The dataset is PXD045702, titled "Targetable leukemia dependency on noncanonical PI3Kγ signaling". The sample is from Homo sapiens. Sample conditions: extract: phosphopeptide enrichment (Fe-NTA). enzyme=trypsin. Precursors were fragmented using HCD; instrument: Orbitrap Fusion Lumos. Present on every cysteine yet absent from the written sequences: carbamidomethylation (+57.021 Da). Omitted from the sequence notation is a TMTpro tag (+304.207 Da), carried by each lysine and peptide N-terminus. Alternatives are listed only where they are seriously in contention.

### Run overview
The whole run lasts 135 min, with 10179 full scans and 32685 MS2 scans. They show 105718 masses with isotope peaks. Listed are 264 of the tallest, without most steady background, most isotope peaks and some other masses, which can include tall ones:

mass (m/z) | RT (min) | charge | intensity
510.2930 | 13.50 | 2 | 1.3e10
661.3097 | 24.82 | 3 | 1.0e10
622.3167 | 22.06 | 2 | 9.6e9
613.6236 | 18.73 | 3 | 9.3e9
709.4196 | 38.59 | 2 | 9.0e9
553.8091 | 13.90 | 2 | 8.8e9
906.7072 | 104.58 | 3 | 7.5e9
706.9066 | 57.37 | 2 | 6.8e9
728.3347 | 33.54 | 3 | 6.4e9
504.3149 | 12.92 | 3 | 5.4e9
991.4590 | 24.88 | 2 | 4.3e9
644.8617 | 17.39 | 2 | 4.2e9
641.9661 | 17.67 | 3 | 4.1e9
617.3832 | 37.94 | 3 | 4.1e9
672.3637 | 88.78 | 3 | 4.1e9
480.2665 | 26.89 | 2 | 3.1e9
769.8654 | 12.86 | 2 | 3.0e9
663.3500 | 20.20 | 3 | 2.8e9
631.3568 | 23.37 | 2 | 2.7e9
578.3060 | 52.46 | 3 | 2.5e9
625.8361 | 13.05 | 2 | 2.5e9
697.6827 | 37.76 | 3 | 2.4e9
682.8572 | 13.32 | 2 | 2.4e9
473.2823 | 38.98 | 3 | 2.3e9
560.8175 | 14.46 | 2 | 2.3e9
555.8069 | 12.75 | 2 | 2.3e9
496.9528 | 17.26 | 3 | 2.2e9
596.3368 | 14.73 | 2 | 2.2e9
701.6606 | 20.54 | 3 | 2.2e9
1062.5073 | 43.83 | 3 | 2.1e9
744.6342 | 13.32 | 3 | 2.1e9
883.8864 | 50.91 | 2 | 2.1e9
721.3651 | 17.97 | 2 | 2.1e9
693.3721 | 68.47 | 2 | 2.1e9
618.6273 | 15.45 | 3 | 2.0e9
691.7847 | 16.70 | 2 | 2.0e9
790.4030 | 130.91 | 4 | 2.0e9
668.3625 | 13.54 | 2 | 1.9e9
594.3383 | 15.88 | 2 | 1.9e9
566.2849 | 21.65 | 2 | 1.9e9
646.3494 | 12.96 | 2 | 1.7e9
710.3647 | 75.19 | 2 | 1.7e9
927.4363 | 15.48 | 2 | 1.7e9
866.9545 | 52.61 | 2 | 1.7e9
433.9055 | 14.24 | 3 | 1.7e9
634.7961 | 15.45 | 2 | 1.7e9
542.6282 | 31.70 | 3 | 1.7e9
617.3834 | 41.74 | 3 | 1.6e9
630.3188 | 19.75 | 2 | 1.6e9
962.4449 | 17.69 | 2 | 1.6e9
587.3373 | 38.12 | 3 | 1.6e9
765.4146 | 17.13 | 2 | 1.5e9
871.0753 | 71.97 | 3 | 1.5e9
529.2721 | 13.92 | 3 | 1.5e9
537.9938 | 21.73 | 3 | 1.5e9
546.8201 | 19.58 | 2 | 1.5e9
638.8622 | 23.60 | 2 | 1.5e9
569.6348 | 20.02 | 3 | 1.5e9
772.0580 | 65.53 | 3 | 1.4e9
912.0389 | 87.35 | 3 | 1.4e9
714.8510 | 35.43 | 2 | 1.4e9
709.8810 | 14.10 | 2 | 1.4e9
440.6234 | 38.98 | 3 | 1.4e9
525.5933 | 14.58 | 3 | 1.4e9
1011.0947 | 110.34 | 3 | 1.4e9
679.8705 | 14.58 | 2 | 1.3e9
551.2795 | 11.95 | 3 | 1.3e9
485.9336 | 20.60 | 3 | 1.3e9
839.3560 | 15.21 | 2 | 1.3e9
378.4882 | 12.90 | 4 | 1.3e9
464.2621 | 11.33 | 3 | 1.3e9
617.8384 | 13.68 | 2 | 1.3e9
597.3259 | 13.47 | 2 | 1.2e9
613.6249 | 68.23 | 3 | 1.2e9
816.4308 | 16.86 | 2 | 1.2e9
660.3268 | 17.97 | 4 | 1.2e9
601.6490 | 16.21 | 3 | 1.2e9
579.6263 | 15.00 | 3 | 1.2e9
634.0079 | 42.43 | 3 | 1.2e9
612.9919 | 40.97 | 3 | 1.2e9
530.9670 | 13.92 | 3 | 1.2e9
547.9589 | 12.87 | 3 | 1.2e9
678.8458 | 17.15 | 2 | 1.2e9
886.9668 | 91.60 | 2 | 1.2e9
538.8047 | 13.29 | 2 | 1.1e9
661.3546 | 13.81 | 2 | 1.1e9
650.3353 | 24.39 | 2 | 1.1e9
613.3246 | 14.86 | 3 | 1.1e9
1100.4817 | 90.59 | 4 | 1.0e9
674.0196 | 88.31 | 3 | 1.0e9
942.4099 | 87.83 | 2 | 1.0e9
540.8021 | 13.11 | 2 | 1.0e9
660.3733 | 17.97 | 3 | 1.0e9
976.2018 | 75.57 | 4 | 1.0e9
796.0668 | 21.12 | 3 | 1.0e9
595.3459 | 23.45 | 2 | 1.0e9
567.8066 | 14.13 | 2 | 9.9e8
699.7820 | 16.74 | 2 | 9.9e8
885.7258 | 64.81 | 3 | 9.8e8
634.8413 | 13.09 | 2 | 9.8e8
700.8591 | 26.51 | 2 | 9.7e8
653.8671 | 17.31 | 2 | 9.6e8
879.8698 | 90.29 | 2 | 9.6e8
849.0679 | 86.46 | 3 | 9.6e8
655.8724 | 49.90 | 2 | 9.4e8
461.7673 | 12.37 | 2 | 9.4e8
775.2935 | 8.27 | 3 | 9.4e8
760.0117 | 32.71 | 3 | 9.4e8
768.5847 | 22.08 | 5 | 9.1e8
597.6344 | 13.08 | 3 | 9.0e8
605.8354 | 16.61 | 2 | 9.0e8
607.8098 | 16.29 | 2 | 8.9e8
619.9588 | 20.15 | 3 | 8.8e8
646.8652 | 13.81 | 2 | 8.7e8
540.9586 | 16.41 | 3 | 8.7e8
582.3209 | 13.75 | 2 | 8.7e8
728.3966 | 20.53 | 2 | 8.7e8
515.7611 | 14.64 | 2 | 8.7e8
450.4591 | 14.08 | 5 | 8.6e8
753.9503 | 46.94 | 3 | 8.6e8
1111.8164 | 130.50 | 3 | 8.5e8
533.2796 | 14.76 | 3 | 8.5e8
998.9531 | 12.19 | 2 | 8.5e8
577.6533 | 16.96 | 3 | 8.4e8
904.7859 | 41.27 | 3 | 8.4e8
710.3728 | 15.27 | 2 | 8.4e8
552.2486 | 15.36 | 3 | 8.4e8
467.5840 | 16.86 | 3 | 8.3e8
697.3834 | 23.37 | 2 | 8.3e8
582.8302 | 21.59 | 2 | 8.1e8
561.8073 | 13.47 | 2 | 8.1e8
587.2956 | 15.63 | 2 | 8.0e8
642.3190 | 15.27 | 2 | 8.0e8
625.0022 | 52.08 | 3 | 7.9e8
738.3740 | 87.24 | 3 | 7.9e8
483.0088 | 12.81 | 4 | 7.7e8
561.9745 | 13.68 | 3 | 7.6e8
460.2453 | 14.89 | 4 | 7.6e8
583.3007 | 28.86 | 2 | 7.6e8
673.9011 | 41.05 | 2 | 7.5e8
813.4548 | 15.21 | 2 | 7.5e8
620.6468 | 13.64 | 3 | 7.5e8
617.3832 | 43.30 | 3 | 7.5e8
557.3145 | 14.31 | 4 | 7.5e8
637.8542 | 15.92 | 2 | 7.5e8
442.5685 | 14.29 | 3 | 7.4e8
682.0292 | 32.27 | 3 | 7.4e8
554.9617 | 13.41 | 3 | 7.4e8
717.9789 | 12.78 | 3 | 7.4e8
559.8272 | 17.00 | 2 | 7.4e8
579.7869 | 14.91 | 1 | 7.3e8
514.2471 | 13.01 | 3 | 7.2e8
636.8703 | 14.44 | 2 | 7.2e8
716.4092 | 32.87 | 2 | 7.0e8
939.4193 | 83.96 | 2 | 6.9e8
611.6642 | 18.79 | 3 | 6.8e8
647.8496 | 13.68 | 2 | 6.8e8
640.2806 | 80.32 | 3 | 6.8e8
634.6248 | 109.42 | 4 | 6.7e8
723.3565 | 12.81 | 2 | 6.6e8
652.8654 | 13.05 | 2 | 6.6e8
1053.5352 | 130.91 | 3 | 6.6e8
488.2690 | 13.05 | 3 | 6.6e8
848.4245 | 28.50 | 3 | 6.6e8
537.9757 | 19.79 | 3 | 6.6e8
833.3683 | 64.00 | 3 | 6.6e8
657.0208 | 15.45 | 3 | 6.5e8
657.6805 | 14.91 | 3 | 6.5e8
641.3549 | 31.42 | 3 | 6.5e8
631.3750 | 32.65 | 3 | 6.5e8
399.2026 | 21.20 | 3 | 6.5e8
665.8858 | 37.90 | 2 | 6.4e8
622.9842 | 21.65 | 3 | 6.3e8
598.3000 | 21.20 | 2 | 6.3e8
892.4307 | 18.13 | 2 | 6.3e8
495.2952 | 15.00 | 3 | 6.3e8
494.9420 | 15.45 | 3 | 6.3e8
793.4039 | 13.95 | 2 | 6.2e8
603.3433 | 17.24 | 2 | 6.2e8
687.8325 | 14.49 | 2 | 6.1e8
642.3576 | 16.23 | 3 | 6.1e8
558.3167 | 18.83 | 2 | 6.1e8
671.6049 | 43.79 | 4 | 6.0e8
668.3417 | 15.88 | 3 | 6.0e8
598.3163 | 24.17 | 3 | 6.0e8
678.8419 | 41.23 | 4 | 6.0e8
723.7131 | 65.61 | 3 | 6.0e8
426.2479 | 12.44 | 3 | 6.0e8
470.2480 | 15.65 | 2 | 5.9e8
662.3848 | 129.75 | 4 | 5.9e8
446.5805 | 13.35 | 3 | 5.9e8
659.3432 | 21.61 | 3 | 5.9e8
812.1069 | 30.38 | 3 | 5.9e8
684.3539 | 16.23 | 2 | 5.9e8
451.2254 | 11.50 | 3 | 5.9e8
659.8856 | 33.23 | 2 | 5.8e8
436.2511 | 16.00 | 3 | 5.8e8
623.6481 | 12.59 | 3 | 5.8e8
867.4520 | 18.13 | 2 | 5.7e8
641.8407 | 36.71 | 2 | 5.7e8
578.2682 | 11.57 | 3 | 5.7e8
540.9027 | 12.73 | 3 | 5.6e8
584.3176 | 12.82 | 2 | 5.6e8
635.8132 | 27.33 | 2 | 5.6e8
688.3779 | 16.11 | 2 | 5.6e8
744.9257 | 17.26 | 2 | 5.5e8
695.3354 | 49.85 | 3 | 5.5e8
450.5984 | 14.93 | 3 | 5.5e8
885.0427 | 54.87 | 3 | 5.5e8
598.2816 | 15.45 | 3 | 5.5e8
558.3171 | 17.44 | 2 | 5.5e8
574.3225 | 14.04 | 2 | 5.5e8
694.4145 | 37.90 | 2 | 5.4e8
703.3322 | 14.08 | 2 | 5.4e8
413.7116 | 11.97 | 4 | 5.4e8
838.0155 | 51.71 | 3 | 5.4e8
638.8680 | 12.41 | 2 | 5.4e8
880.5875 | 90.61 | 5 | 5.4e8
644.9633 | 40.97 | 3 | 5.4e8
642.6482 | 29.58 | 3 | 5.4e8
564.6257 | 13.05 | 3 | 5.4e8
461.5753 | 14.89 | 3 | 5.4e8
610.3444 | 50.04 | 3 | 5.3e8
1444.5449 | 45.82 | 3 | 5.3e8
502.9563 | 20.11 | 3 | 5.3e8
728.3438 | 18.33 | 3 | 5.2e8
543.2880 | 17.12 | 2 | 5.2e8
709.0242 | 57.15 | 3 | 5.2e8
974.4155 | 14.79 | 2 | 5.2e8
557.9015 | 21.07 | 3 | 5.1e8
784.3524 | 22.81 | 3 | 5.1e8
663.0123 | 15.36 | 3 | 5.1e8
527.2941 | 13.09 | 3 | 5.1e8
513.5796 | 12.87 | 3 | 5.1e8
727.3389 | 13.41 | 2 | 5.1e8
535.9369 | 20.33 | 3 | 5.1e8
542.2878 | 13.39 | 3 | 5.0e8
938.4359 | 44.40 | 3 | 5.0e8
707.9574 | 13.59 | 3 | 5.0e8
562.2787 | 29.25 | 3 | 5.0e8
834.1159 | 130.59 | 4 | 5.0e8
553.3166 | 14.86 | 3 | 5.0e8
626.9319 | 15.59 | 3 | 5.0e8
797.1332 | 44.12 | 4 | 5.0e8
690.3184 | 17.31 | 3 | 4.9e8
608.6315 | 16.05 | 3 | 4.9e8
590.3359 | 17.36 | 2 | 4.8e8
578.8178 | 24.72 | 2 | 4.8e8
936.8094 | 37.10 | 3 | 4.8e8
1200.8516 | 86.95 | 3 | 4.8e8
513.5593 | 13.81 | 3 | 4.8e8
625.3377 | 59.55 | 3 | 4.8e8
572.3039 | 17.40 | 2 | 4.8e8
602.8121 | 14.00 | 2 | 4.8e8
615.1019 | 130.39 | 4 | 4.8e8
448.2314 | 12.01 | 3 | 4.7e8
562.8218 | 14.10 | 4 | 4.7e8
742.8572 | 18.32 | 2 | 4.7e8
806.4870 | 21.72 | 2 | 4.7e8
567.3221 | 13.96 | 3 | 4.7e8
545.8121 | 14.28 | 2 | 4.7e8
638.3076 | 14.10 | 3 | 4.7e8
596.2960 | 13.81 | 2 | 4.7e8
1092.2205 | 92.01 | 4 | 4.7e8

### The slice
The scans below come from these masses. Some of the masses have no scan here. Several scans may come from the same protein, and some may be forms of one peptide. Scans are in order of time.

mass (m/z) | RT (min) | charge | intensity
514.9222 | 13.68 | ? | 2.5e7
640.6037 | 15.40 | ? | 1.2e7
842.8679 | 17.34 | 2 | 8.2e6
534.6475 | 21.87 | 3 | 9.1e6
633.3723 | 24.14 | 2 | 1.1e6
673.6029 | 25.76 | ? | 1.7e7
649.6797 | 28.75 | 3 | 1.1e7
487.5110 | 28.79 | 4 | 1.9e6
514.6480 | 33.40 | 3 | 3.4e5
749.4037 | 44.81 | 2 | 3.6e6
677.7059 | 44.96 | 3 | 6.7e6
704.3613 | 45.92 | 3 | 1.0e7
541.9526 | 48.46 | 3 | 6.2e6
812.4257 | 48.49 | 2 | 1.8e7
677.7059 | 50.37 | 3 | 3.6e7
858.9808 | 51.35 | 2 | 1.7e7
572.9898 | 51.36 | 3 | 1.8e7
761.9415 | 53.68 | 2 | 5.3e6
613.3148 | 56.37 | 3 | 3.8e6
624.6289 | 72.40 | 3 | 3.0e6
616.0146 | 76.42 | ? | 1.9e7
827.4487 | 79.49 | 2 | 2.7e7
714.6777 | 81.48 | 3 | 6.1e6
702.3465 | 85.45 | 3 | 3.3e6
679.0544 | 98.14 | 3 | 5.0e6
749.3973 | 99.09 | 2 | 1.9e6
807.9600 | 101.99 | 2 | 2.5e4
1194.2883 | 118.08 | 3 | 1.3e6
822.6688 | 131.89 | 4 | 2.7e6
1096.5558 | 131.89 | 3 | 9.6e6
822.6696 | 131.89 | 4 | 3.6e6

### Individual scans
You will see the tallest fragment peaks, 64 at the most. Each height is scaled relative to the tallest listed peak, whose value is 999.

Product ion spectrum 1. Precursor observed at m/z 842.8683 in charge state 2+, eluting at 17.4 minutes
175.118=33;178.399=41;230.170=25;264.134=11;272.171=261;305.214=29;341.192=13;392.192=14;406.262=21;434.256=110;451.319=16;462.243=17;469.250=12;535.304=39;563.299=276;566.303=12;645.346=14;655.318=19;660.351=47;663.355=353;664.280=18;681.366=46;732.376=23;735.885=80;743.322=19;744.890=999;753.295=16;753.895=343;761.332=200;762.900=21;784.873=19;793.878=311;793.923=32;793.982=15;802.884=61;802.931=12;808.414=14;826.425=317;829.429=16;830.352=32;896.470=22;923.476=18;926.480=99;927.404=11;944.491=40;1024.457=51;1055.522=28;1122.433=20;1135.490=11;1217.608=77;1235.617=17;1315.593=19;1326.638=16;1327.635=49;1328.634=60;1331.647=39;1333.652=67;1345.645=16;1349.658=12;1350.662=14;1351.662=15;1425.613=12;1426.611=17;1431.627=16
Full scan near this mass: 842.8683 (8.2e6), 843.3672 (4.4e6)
Proposed sequence: EEPPS(+79.97)PPQS(+79.97)PR (99%)
Assignments:
175.118,y1
272.171,y2
305.214,intact tag
341.192,y3-H3PO4
406.262,a1
434.256,b1
469.250,y4-H3PO4
535.304,a2
563.299,b2
566.303,y5-H3PO4
660.351,b3
663.355,y6-H3PO4
664.280,y5
743.322,y6-H2O
761.332,y6
793.878,prec-H3PO4^2
826.425,b5-H3PO4
830.352,y7-H3PO4
923.476,b6-H3PO4
927.404,y8-H3PO4
1024.457,y9-H3PO4
1122.433,y9
1315.593,b9-H3PO4

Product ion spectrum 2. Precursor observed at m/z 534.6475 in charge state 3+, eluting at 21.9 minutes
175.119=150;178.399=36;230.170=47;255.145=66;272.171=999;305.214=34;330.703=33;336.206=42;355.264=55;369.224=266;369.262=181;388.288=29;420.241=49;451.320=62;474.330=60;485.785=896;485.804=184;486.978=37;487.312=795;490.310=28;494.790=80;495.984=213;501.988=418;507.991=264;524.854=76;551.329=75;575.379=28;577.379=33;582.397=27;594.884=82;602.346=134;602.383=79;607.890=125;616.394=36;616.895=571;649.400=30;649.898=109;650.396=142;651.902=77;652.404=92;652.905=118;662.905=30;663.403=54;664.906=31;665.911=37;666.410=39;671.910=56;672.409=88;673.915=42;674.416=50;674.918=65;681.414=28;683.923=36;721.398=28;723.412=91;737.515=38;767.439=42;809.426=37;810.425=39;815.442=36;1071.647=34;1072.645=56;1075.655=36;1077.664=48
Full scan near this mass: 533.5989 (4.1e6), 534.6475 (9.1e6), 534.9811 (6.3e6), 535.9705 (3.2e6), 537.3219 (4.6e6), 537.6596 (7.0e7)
Proposed sequence: KPLTTT(+79.97)PR (98%)
Assignments:
175.119,y1
255.145,y2-NH3
272.171,y2
305.214,intact tag
369.262,b1^2
474.330,b3^2
501.988,prec-H3PO4^3
524.854,b4^2
575.379,b5^2
616.895,b6-H3PO4^2
737.515,b1
767.439,y7-H3PO4

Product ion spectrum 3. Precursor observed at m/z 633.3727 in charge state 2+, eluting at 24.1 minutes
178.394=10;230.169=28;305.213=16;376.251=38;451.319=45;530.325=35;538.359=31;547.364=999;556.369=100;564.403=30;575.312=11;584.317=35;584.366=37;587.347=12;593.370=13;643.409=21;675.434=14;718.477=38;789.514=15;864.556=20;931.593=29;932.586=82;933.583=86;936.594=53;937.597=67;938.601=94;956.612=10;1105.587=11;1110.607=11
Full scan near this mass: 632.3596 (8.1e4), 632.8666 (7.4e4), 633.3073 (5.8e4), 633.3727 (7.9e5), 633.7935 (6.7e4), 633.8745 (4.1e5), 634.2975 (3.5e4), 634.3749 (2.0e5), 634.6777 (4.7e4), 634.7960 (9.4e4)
Proposed sequence: AGLPFGLMR (35%); alternatively something unlisted (65%)
Assignments:
305.213,intact tag
376.251,b1
643.409,b4

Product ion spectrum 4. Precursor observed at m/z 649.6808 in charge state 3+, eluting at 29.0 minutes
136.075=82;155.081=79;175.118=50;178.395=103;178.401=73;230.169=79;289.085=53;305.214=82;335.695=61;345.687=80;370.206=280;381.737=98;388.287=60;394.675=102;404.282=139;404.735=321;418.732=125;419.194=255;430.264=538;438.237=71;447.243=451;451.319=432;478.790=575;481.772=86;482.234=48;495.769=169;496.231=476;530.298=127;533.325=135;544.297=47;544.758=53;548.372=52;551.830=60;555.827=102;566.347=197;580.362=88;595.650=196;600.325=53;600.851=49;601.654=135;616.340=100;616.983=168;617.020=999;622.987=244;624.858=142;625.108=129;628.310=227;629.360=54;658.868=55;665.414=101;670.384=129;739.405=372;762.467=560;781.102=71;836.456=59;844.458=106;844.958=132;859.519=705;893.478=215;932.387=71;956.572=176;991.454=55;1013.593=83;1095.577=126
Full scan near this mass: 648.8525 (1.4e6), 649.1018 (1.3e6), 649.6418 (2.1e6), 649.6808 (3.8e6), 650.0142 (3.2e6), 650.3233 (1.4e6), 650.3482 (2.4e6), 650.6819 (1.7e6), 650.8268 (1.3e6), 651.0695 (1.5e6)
Proposed sequence: VEHS(+79.97)PGPPPVDK (99%)
Assignments:
155.081,int. PG
305.214,intact tag
335.695,b3^2
370.206,b4-H3PO4^2
381.737,y4^2
404.282,b1
418.732,b5-H3PO4^2
419.194,b4^2
430.264,y5^2
447.243,b6-H3PO4^2
451.319,y1
478.790,y6^2
495.769,b7-H3PO4^2
496.231,b6^2
533.325,b2
544.297,b8-H3PO4^2
544.758,b7^2
555.827,y8^2
566.347,y2
617.020,prec-H3PO4^3
658.868,y10-H3PO4^2
665.414,y3
670.384,b3
739.405,b4-H3PO4
762.467,y4
836.456,b5-H3PO4
859.519,y5
893.478,b6-H3PO4
956.572,y6
991.454,b6
1013.593,y7

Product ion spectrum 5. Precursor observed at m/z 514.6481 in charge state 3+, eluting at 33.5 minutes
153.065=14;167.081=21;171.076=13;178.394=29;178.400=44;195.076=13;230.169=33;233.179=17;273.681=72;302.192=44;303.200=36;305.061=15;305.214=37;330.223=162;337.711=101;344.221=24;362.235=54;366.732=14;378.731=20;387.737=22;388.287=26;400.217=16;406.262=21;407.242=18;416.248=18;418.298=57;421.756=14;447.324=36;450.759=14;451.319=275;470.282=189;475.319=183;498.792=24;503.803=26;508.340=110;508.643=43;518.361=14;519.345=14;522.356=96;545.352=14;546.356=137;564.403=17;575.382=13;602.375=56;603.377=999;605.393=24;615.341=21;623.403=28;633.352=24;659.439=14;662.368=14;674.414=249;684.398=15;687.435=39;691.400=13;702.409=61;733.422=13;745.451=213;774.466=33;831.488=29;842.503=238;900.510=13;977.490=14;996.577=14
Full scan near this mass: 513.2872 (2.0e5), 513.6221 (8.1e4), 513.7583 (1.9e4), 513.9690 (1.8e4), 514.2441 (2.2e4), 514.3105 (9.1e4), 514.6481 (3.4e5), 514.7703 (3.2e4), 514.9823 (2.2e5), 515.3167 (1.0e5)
Proposed sequence: GLAGPPAS(-18.01)PGK (90%)
Assignments:
167.081,int. S(-18.01)P
303.200,y3^2
305.214,intact tag
337.711,y4^2
362.235,b1
421.756,y6^2
447.324,a2
451.319,y1
470.282,y7^2
475.319,b2
498.792,y8^2
508.340,y2
508.643,prec-H2O^3
518.361,a3
546.356,b3
575.382,a4
603.377,b4
605.393,y3
674.414,y4
745.451,y5
842.503,y6
996.577,y8

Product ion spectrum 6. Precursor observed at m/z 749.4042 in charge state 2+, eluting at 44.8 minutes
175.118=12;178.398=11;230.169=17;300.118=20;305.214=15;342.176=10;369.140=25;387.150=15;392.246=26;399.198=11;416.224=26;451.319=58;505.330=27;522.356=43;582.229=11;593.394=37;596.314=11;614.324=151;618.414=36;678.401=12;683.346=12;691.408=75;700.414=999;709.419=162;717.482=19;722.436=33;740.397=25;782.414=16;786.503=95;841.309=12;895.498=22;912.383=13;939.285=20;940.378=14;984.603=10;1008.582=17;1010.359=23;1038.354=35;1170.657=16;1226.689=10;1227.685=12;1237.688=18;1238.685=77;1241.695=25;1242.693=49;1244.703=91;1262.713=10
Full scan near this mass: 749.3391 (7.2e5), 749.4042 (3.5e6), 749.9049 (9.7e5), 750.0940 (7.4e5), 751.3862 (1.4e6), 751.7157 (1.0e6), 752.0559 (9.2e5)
Proposed sequence: SILVS(+79.97)PTGPSR (99%)
Assignments:
175.118,y1
305.214,intact tag
342.176,y3-NH3
392.246,b1
399.198,y4-NH3
416.224,y4
505.330,b2
596.314,y6-H2O
614.324,y6
618.414,b3
683.346,y7-H3PO4
700.414,prec-H3PO4^2
717.482,b4
740.397,prec-H2O^2
782.414,y8-H3PO4
786.503,b5-H3PO4
895.498,y9-H3PO4
984.603,b7-H3PO4
1008.582,y10-H3PO4

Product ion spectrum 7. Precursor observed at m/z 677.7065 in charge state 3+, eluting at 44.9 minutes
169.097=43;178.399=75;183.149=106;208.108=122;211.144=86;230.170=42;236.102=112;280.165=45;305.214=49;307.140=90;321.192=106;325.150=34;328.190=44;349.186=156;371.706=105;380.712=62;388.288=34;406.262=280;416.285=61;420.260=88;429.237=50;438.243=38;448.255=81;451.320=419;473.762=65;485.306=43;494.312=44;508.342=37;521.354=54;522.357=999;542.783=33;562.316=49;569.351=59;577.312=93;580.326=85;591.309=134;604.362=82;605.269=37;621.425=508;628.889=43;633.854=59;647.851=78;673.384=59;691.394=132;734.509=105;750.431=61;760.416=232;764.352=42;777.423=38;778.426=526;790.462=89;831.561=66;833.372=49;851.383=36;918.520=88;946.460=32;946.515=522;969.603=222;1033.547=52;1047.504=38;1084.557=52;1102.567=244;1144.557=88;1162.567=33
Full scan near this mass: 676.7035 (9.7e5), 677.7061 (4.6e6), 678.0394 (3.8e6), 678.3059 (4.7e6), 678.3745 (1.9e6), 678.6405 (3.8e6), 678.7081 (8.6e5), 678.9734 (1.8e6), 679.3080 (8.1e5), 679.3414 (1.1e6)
Proposed sequence: TPTSSPASS(+79.97)PLVAK (99%)
Assignments:
169.097,int. PA
183.149,int. PL-CO
211.144,int. PL
305.214,intact tag
406.262,b1
416.285,y5^2
451.320,y1
485.306,b2-H2O
494.312,y7-H3PO4^2
522.357,y2
604.362,b3
621.425,y3
673.384,b4-H2O
691.394,b4
734.509,y4
750.431,a5
760.416,b5-H2O
778.426,b5
831.561,y5
918.520,a7
946.515,b7
1033.547,b8
1102.567,b9-H3PO4

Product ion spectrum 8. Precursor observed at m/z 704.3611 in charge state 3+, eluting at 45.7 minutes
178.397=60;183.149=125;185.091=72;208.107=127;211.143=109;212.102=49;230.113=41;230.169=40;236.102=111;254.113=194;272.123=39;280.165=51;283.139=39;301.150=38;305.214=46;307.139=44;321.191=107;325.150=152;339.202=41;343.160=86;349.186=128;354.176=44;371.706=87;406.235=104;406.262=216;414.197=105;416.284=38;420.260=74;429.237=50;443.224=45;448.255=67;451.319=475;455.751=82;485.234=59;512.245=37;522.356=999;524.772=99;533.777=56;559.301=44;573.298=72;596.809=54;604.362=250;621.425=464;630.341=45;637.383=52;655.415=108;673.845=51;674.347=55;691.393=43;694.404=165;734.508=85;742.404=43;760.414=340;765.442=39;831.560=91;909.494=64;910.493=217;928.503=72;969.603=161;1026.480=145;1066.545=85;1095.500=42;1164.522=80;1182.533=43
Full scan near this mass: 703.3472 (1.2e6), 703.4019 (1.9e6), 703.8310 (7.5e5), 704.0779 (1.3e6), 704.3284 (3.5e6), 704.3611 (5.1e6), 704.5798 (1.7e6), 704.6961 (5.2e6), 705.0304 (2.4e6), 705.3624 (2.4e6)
Relative to scan 7, the neutral mass is about 79.96 Da heavier. Shared peaks include scan 7's b3, b4, y1, y2, y3, y4, y5 and y5^2. Shifted by that mass: that scan's b7 to 1026.480.
Proposed sequence: TPTSS(+79.97)PASS(+79.97)PLVAK (60%); alternatively TPTSS(+79.97)PAS(+79.97)SPLVAK (35%)
The peaks do not settle the modification site.
Assignments for the leading candidate:
183.149,int. PL-CO
211.143,int. PL
305.214,intact tag
406.262,b1
416.284,y5^2
451.319,y1
522.356,y2
604.362,b3
621.425,y3
691.393,b4
734.508,y4
760.414,b5-H3PO4
831.560,y5
928.503,b7-H3PO4
1026.480,b7
1095.500,b8-H2O
1182.533,b9-H3PO4

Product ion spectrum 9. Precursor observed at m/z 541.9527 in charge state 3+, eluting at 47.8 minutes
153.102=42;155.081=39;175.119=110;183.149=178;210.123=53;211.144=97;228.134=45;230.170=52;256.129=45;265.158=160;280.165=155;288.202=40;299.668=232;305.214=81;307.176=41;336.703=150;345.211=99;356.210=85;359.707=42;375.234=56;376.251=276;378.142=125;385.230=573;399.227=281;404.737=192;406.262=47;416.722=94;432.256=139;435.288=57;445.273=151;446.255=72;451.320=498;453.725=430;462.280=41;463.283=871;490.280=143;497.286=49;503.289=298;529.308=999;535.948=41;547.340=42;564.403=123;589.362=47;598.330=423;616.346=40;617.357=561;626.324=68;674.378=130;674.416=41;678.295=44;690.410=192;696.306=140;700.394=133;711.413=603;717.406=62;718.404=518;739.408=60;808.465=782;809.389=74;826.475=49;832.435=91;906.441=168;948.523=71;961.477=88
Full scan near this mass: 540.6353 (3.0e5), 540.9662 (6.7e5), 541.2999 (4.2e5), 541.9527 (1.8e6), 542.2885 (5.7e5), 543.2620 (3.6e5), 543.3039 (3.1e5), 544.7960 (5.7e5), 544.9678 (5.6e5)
Proposed sequence: ASPGTPLS(+79.97)PGSLR (99%)
Assignments:
155.081,int. PG
175.119,y1
183.149,int. PL-CO
211.144,int. PL
256.129,int. PGT
265.158,y5^2
288.202,y2
299.668,y6-H3PO4^2
305.214,intact tag
356.210,y7-H3PO4^2
375.234,y3
376.251,b1
378.142,int. PLS(+79.97)
404.737,y8-H3PO4^2
432.256,y4
435.288,a2
445.273,b2-H2O
453.725,y8^2
463.283,b2
529.308,y5
535.948,prec-H2O^3
589.362,a4
598.330,y6-H3PO4
617.357,b4
678.295,y6-H2O
690.410,a5
696.306,y6
700.394,b5-H2O
711.413,y7-H3PO4
718.404,b5
808.465,y8-H3PO4
809.389,y7
906.441,y8

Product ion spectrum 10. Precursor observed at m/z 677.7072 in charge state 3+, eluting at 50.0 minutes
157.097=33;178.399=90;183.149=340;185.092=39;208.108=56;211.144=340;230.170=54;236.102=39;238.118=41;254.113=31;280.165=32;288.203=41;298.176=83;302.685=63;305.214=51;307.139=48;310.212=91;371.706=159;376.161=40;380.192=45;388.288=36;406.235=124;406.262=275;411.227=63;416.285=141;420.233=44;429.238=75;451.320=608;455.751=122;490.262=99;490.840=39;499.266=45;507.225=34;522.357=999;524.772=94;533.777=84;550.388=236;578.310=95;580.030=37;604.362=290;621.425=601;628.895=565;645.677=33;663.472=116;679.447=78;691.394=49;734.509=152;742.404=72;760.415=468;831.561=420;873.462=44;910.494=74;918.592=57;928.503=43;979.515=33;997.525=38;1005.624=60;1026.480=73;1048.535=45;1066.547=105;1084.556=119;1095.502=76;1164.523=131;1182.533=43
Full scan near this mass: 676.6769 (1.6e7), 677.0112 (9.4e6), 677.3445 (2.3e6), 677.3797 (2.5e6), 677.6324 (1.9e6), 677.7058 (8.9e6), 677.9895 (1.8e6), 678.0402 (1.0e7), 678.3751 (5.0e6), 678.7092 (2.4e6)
Same precursor as scan 7, but 5 min later. A modification may sit on another residue here, which would move the fragments between the two sites. Shared peaks include scan 7's b3, b4, y1, y2, y3, y4, y5 and y5^2.
Proposed sequence: TPTSS(+79.97)PASSPLVAK (98%)
Assignments:
157.097,int. SP-CO
183.149,int. PL-CO
185.092,int. SP
211.144,int. PL
280.165,int. SPL-H2O
298.176,int. SPL
305.214,intact tag
310.212,int. PLV
406.262,b1
416.285,y5^2
451.320,y1
522.357,y2
604.362,b3
621.425,y3
691.394,b4
734.509,y4
760.415,b5-H3PO4
831.561,y5
918.592,y6
928.503,b7-H3PO4
1005.624,y7
1026.480,b7
1095.502,b8-H2O
1182.533,b9-H2O

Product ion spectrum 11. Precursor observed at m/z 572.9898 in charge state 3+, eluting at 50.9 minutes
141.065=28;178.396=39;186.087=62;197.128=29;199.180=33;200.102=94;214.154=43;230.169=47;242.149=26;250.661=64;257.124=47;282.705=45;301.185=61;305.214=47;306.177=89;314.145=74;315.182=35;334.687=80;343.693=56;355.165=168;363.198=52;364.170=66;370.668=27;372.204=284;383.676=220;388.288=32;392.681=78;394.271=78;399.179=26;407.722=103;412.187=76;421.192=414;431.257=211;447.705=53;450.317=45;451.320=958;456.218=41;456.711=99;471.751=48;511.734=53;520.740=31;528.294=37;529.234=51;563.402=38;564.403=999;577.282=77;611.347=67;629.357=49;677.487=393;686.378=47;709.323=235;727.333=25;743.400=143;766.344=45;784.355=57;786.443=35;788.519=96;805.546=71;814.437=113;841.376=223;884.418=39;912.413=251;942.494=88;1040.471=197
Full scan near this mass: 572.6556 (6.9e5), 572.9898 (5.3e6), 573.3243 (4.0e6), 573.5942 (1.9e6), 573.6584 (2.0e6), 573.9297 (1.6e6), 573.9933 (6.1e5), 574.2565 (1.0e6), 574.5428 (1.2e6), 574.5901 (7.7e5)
Proposed sequence: GS(+79.97)PTGGAQLLK (99%)
Assignments:
186.087,int. GGA
200.102,int. AQ
214.154,int. QL-CO
242.149,int. QL
257.124,int. GAQ
282.705,y2^2
305.214,intact tag
314.145,int. GGAQ
431.257,b2-H3PO4
451.320,y1
529.234,b2
564.403,y2
629.357,b4-H3PO4
677.487,y3
686.378,b5-H3PO4
709.323,b4-H2O
727.333,b4
743.400,b6-H3PO4
766.344,b5-H2O
784.355,b5
788.519,y4-NH3
805.546,y4
814.437,b7-H3PO4
841.376,b6
884.418,a7
912.413,b7
942.494,b8-H3PO4
1040.471,b8

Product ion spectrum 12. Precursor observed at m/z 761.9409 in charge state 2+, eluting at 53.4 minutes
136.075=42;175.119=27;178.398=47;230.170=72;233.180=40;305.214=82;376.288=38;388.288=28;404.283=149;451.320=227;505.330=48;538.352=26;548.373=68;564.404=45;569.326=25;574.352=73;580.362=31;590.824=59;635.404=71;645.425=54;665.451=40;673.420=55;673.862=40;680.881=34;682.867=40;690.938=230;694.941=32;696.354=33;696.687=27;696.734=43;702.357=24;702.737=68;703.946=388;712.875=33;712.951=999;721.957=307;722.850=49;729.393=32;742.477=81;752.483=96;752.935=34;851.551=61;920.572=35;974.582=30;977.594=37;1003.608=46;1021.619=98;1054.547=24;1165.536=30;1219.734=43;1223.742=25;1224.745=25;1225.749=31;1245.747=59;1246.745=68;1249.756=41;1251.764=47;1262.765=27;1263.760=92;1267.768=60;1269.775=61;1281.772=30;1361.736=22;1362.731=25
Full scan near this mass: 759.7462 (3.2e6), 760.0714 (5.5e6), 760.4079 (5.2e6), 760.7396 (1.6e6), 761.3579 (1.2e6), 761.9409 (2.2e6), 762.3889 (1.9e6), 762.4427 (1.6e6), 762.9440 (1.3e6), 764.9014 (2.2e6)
Proposed sequence: VTS(+79.97)VSTLK (99%)
Assignments:
305.214,intact tag
376.288,a1
404.283,b1
451.320,y1
505.330,b2
564.404,y2
574.352,b3-H3PO4
665.451,y3
673.420,b4-H3PO4
712.951,prec-H3PO4^2
752.483,y4
752.935,prec-H2O^2
851.551,y5
920.572,y6-H3PO4
974.582,b7-H3PO4
1021.619,y7-H3PO4
1054.547,b7-H2O

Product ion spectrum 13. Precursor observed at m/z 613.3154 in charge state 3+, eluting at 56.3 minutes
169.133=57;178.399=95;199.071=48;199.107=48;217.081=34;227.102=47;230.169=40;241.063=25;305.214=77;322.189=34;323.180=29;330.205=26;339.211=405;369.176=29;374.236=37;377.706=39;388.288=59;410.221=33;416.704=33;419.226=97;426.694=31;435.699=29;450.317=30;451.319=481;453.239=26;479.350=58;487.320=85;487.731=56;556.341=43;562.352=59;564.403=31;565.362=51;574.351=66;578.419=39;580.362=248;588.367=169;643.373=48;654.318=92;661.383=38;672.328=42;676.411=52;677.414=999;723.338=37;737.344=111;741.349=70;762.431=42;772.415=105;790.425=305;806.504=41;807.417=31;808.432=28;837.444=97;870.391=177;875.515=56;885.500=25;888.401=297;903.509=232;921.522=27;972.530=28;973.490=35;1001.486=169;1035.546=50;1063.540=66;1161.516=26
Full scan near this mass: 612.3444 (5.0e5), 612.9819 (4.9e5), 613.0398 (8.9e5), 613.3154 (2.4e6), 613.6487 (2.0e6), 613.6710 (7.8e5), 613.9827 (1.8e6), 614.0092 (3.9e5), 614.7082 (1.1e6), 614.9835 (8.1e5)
Proposed sequence: S(+79.97)LSSELCPEK (95%)
Assignments:
199.071,int. SE-H2O
199.107,int. PE-CO
217.081,int. SE
227.102,int. PE
305.214,intact tag
330.205,y3-H2O^2
339.211,y3^2
410.221,y4-H2O^2
419.226,y4^2
451.319,y1
487.320,b2-H3PO4
562.352,y2-H2O
574.351,b3-H3PO4
580.362,y2
654.318,b3-H2O
661.383,b4-H3PO4
672.328,b3
677.414,y3
741.349,b4-H2O
790.425,b5-H3PO4
837.444,y4
870.391,b5-H2O
888.401,b5
903.509,b6-H3PO4
973.490,a6
1001.486,b6
1063.540,b7-H3PO4
1161.516,b7

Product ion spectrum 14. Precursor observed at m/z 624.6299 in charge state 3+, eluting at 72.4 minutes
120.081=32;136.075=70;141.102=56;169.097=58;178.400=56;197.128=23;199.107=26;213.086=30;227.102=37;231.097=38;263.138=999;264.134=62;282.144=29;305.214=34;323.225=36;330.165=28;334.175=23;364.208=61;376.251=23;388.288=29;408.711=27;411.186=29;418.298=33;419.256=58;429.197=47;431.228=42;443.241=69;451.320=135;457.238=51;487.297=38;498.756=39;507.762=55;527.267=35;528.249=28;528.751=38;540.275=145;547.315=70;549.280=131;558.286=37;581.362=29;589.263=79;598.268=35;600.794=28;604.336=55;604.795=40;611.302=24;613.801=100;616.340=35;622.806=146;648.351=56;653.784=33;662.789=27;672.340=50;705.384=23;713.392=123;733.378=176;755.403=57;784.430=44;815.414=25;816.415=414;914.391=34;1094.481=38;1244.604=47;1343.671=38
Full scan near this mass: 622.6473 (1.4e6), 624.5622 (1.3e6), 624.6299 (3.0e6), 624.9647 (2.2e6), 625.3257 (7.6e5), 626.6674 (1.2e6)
Proposed sequence: NQGET(+79.97)PTTEVPAPF (99%)
Assignments:
120.081,immonium F
141.102,int. PA-CO
169.097,int. PA
197.128,int. VP
199.107,int. PT
213.086,int. TE-H2O
231.097,int. TE
263.138,y2
305.214,intact tag
330.165,int. TEV
334.175,y3
419.256,b1
429.197,int. PTTE
431.228,y4
547.315,b2
604.336,b3
705.384,a4
733.378,b4
816.415,b5-H3PO4
914.391,b5
1094.481,b7-H2O
1244.604,b9-H3PO4
1343.671,b10-H3PO4

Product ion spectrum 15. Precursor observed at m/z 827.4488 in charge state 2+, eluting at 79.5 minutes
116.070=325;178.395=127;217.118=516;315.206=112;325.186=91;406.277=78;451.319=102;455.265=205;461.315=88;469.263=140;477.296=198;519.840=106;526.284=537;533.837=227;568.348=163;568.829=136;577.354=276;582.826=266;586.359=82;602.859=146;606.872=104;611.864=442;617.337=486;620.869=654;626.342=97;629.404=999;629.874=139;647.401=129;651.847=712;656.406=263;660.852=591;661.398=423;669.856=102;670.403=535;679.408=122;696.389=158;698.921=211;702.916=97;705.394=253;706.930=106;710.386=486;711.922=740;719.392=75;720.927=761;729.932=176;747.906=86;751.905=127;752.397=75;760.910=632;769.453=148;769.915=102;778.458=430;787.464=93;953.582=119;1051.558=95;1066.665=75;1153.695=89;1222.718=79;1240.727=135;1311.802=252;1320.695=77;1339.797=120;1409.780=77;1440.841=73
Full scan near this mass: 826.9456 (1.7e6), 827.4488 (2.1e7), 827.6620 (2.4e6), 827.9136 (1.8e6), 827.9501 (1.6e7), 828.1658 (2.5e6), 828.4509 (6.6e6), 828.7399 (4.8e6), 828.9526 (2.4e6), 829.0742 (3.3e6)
Proposed sequence: RVS(+79.97)PLNLSSVTP (99%)
Assignments:
116.070,y1
217.118,y2
325.186,int. PLN
461.315,b1
477.296,b6-H3PO4^2
526.284,b6^2
533.837,b7-H3PO4^2
577.354,b8-H3PO4^2
582.826,b7^2
617.337,b8-H2O^2
620.869,b9-H3PO4^2
626.342,b8^2
629.404,b3-H3PO4
660.852,b9-H2O^2
669.856,b9^2
670.403,b10-H3PO4^2
710.386,b10-H2O^2
719.392,b10^2
720.927,b11-H3PO4^2
760.910,b11-H2O^2
769.915,b11^2
778.458,prec-H3PO4^2
953.582,b6-H3PO4
1051.558,b6
1066.665,b7-H3PO4
1153.695,b8-H3PO4
1240.727,b9-H3PO4
1320.695,b9-H2O
1339.797,b10-H3PO4
1440.841,b11-H3PO4

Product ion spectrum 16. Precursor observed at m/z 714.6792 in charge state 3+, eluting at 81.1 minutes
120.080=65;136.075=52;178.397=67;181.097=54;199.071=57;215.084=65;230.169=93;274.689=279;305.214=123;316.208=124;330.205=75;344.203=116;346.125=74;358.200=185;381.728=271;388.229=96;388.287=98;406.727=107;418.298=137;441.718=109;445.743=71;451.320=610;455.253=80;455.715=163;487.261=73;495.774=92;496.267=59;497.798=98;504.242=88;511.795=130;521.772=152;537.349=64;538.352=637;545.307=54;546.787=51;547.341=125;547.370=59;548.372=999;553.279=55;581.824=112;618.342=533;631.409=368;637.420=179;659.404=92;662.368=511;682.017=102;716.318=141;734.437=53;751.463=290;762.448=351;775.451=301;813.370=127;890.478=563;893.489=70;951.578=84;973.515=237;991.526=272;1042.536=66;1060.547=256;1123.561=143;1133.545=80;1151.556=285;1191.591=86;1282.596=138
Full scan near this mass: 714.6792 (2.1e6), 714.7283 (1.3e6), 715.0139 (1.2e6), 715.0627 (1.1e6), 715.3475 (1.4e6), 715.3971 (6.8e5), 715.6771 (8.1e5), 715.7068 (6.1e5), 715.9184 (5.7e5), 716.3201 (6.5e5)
Proposed sequence: LEDLDTCMMT(+79.97)PK (99%)
Assignments:
274.689,y2^2
305.214,intact tag
316.208,y3-H3PO4^2
381.728,y4-H3PO4^2
418.298,b1
451.320,y1
547.341,b2
548.372,y2
631.409,y3-H3PO4
662.368,b3
682.017,prec-H3PO4^3
762.448,y4-H3PO4
775.451,b4
890.478,b5
893.489,y5-H3PO4
973.515,b6-H2O
991.526,b6
1123.561,a7
1133.545,b7-H2O
1151.556,b7
1282.596,b8

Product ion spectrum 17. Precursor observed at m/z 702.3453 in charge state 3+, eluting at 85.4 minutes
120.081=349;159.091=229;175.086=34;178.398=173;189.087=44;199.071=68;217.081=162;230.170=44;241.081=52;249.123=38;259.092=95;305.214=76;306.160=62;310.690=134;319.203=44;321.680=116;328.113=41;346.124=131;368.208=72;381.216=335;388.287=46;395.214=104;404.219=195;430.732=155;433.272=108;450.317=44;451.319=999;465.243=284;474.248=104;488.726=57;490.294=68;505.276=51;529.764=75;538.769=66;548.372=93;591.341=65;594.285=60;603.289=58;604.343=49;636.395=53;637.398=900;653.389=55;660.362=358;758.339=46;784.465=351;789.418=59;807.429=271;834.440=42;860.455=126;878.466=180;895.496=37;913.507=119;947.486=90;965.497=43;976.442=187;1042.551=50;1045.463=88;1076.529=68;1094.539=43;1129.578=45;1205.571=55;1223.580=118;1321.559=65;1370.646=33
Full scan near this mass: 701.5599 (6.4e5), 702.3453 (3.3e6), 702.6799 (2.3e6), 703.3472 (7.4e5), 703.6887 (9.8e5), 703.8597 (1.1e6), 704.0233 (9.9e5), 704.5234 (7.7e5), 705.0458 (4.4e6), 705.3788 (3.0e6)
Proposed sequence: QGTS(+79.97)FASEEFWK (95%)
Assignments:
120.081,immonium F
159.091,immonium W
189.087,int. SE-CO
199.071,int. SE-H2O
217.081,int. SE
241.081,int. EE-H2O
259.092,int. EE
305.214,intact tag
310.690,y2-NH3^2
319.203,y2^2
328.113,int. SEE-H2O
346.124,int. SEE
433.272,b1
451.319,y1
490.294,b2
591.341,b3
637.398,y2
660.362,b4-H3PO4
758.339,b4
784.465,y3
807.429,b5-H3PO4
878.466,b6-H3PO4
895.496,y4-H2O
913.507,y4
965.497,b7-H3PO4
976.442,b6
1042.551,y5
1045.463,b7-H2O
1094.539,b8-H3PO4
1129.578,y6
1223.580,b9-H3PO4
1321.559,b9
1370.646,b10-H3PO4

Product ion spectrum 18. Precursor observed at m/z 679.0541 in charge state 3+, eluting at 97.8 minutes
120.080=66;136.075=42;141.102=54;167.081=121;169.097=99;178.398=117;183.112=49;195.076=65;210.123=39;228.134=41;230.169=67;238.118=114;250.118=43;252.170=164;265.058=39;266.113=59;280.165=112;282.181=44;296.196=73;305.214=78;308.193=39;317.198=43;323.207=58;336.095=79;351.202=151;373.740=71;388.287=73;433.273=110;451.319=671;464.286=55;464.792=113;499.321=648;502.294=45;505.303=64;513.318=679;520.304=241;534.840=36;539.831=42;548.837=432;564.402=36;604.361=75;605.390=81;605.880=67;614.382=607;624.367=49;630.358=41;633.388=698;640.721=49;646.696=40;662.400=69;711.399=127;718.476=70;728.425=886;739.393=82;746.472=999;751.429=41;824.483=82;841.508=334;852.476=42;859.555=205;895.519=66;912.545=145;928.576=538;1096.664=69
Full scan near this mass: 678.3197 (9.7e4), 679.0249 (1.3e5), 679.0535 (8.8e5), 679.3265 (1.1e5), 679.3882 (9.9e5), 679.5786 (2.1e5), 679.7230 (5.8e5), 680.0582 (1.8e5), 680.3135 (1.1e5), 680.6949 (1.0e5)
Proposed sequence: QSLLLS(+79.97)PALNYK (99%)
Assignments:
136.075,immonium Y
141.102,int. PA-CO
169.097,int. PA
228.134,int. LN
265.058,int. S(+79.97)P
282.181,int. PAL
305.214,intact tag
336.095,int. S(+79.97)PA
433.273,b1
451.319,y1
502.294,b2-H2O
505.303,y6^2
520.304,b2
605.390,a3
614.382,y2
633.388,b3
711.399,y3-NH3
718.476,a4
728.425,y3
746.472,b4
824.483,y4-NH3
841.508,y4
859.555,b5
895.519,y5-NH3
912.545,y5
928.576,b6-H3PO4
1096.664,b8-H3PO4

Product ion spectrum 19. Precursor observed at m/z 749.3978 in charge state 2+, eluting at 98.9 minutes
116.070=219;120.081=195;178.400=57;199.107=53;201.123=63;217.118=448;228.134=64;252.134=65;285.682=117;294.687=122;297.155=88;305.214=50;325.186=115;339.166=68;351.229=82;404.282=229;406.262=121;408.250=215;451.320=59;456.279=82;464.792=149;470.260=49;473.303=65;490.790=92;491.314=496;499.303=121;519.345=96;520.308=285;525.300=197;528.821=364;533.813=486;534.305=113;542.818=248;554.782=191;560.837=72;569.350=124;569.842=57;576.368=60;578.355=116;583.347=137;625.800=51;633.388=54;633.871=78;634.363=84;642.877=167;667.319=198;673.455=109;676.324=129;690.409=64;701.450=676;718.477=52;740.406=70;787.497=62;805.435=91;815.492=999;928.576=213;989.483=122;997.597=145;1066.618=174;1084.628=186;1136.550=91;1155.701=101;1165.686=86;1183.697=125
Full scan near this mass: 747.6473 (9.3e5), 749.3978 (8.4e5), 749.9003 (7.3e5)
Proposed sequence: VSPLNLS(+79.97)SVTP (95%); alternatively VSPLNLSS(+79.97)VTP (5%)
The peaks do not settle the modification site.
Assignments for the leading candidate:
116.070,y1
199.107,y2-H2O
217.118,y2
305.214,intact tag
325.186,int. PLN
404.282,b1
473.303,b2-H2O
491.314,b2
673.455,a4
701.450,b4
787.497,a5
815.492,b5
928.576,b6
997.597,b7-H3PO4
1084.628,b8-H3PO4
1183.697,b9-H3PO4

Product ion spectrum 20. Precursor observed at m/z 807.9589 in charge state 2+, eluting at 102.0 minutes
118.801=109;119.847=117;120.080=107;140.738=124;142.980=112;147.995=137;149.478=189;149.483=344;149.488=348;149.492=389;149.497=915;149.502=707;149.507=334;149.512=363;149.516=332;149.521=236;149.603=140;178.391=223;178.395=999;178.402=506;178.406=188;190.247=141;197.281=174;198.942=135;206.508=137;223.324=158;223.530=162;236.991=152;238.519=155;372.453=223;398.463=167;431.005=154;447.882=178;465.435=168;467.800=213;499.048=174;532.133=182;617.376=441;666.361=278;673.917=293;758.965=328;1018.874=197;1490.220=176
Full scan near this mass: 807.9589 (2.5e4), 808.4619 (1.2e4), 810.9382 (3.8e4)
Proposed sequence: unidentified

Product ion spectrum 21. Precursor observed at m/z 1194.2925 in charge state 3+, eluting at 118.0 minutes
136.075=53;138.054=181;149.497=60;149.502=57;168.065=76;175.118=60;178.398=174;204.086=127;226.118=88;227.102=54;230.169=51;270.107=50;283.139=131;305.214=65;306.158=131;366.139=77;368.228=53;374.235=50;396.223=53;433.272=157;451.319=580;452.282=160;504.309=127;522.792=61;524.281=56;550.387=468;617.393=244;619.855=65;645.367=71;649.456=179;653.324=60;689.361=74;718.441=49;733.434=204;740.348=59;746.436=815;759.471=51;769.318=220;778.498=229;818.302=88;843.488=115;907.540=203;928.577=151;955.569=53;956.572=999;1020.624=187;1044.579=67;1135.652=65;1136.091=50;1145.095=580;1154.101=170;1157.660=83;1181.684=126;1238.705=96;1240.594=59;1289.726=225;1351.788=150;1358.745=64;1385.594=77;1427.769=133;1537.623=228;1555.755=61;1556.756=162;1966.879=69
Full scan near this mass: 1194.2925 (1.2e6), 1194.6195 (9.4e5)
Proposed sequence: QALEPLPQGIQESLNNSS(+79.97)PGDLEEVVK with an M+1 precursor (85%); alternatively QALEPLPQGIQES(+79.97)LNNSSPGDLEEVVK with an M+1 precursor (5%); alternatively QALEPLPQGIQESLNNS(+79.97)SPGDLEEVVK with an M+1 precursor (5%)
The peaks do not settle the modification site.
Assignments for the leading candidate:
226.118,int. PQ
227.102,int. EP
270.107,int. PGD
283.139,int. PQG
305.214,intact tag
396.223,int. LPQG
433.272,b1
451.319,y1
504.309,b2
524.281,int. PQGIQ
550.387,y2
617.393,b3
645.367,y9^2
649.456,y3
653.324,int. PQGIQE
718.441,a4
746.436,b4
778.498,y4
843.488,b5
907.540,y5
928.577,a6
956.572,b6
1020.624,y6
1135.652,y7
1181.684,b8
1238.705,b9
1289.726,y9
1351.788,b10
1358.745,y10-H3PO4

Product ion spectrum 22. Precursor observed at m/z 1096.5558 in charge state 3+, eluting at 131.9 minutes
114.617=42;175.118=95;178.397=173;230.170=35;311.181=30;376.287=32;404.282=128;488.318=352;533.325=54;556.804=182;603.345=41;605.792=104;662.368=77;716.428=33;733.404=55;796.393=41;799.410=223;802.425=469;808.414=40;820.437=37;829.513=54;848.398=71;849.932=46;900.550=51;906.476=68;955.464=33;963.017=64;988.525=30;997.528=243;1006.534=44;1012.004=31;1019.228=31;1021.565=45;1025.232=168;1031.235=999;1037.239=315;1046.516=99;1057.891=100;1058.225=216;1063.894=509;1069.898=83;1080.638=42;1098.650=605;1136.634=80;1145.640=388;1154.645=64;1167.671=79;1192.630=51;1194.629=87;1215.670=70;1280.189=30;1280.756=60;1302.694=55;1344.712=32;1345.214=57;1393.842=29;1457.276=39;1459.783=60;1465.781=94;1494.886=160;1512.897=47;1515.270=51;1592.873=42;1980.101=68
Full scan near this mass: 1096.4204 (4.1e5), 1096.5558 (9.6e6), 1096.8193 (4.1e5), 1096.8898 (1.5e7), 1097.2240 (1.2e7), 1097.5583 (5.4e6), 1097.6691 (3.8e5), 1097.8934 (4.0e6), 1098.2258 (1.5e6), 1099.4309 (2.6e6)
Proposed sequence: VEEAS(+79.97)PGRPSSVDTLLS(+79.97)PTALIDSILR (99%)
Assignments:
175.118,y1
311.181,int. PGR
376.287,a1
404.282,b1
488.318,y4
533.325,b2
556.804,b8-H3PO4^2
603.345,y5
605.792,b8^2
662.368,b3
716.428,y6
733.404,b4
799.410,b13-H3PO4^2
802.425,b5-H3PO4
829.513,y7
848.398,b13^2
849.932,b14-H3PO4^2
900.550,y8
906.476,b15-H3PO4^2
955.464,b15^2
963.017,b16-H3PO4^2
1012.004,b16^2
1046.516,b17-H3PO4^2
1063.894,prec-H3PO4^3
1080.638,y10-H2O
1098.650,y10
1145.640,y22-H3PO4^2
1167.671,y11-H3PO4
1194.629,y22^2
1280.756,y12-H3PO4
1393.842,y13-H3PO4
1494.886,y14-H3PO4
1592.873,y14
1980.101,y19-H3PO4

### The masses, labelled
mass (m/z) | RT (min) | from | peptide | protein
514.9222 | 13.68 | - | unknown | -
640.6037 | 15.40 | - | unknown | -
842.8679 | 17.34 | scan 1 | EEPPS(+79.97)PPQS(+79.97)PR | HSF1
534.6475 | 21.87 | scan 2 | KPLTTT(+79.97)PR | RRP1B
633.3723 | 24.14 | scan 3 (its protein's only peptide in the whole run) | AGLPFGLMR (only a guess) | ADGRL1, if the peptide is right (rests on one peptide)
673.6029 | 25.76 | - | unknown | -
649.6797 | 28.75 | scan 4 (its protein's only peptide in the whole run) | VEHS(+79.97)PGPPPVDK | YY1AP1 (rests on one peptide)
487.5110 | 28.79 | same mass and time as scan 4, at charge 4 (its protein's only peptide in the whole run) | VEHS(+79.97)PGPPPVDK | YY1AP1 (rests on one peptide)
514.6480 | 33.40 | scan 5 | GLAGPPAS(-18.01)PGK | NHSL3
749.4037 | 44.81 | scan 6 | SILVS(+79.97)PTGPSR | RRP1B
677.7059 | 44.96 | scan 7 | TPTSSPASS(+79.97)PLVAK | RRP1B
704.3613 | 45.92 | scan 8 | TPTSS(+79.97)PASS(+79.97)PLVAK (site uncertain) | RRP1B
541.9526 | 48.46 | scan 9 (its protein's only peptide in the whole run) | ASPGTPLS(+79.97)PGSLR | SLCO4A1 (rests on one peptide)
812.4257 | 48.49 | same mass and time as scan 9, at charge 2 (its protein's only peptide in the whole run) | ASPGTPLS(+79.97)PGSLR | SLCO4A1 (rests on one peptide)
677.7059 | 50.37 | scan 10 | TPTSS(+79.97)PASSPLVAK | RRP1B
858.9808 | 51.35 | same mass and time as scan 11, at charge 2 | GS(+79.97)PTGGAQLLK | RRP1B
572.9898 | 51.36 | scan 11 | GS(+79.97)PTGGAQLLK | RRP1B
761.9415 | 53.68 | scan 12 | VTS(+79.97)VSTLK | HSF1
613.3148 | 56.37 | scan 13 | S(+79.97)LSSELCPEK | PRICKLE1
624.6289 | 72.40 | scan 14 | NQGET(+79.97)PTTEVPAPF | CDC23
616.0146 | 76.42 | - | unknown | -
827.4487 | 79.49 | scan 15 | RVS(+79.97)PLNLSSVTP | CDC23
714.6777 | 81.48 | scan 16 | LEDLDTCMMT(+79.97)PK | CARMIL1
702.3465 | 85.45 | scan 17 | QGTS(+79.97)FASEEFWK | PRICKLE1
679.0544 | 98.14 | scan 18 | QSLLLS(+79.97)PALNYK | PRICKLE1
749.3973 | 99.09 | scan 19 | VSPLNLS(+79.97)SVTP (site uncertain) | CDC23
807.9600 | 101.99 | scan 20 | unknown | -
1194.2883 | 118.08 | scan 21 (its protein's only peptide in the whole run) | QALEPLPQGIQESLNNSS(+79.97)PGDLEEVVK with an M+1 precursor (site uncertain) | YY1AP1 (rests on one peptide)
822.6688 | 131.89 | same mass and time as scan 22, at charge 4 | VEEAS(+79.97)PGRPSSVDTLLS(+79.97)PTALIDSILR | HSF1
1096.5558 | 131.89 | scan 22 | VEEAS(+79.97)PGRPSSVDTLLS(+79.97)PTALIDSILR | HSF1
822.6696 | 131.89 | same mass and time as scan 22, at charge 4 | VEEAS(+79.97)PGRPSSVDTLLS(+79.97)PTALIDSILR | HSF1

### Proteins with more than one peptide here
- Scans 1, 12 and 22: 3 peptides of Heat shock factor protein 1 (HSF1, Q00613). These scans cover residues 119-126 and 299-336 of its 529 residues.
- Scans 2, 6, 7, 8, 10 and 11: 4 peptides of Ribosomal RNA processing protein 1 homolog B (RRP1B, Q14684). These scans cover residues 512-522, 702-712 and 728-749 of its 758 residues.
- Scans 4 and 21: 2 peptides of YY1-associated protein 1 (YY1AP1, Q9H869). These scans cover residues 721-732 and 756-782 of its 796 residues.
- Scans 13, 17 and 18: 3 peptides of Prickle-like protein 1 (PRICKLE1, Q96MT3). These scans cover residues 348-359, 383-394 and 597-606 of its 831 residues.
- Scans 14, 15 and 19: 3 peptides of Cell division cycle protein 23 homolog (CDC23, Q9UJX2). These scans cover residues 558-571 and 586-597 of its 597 residues.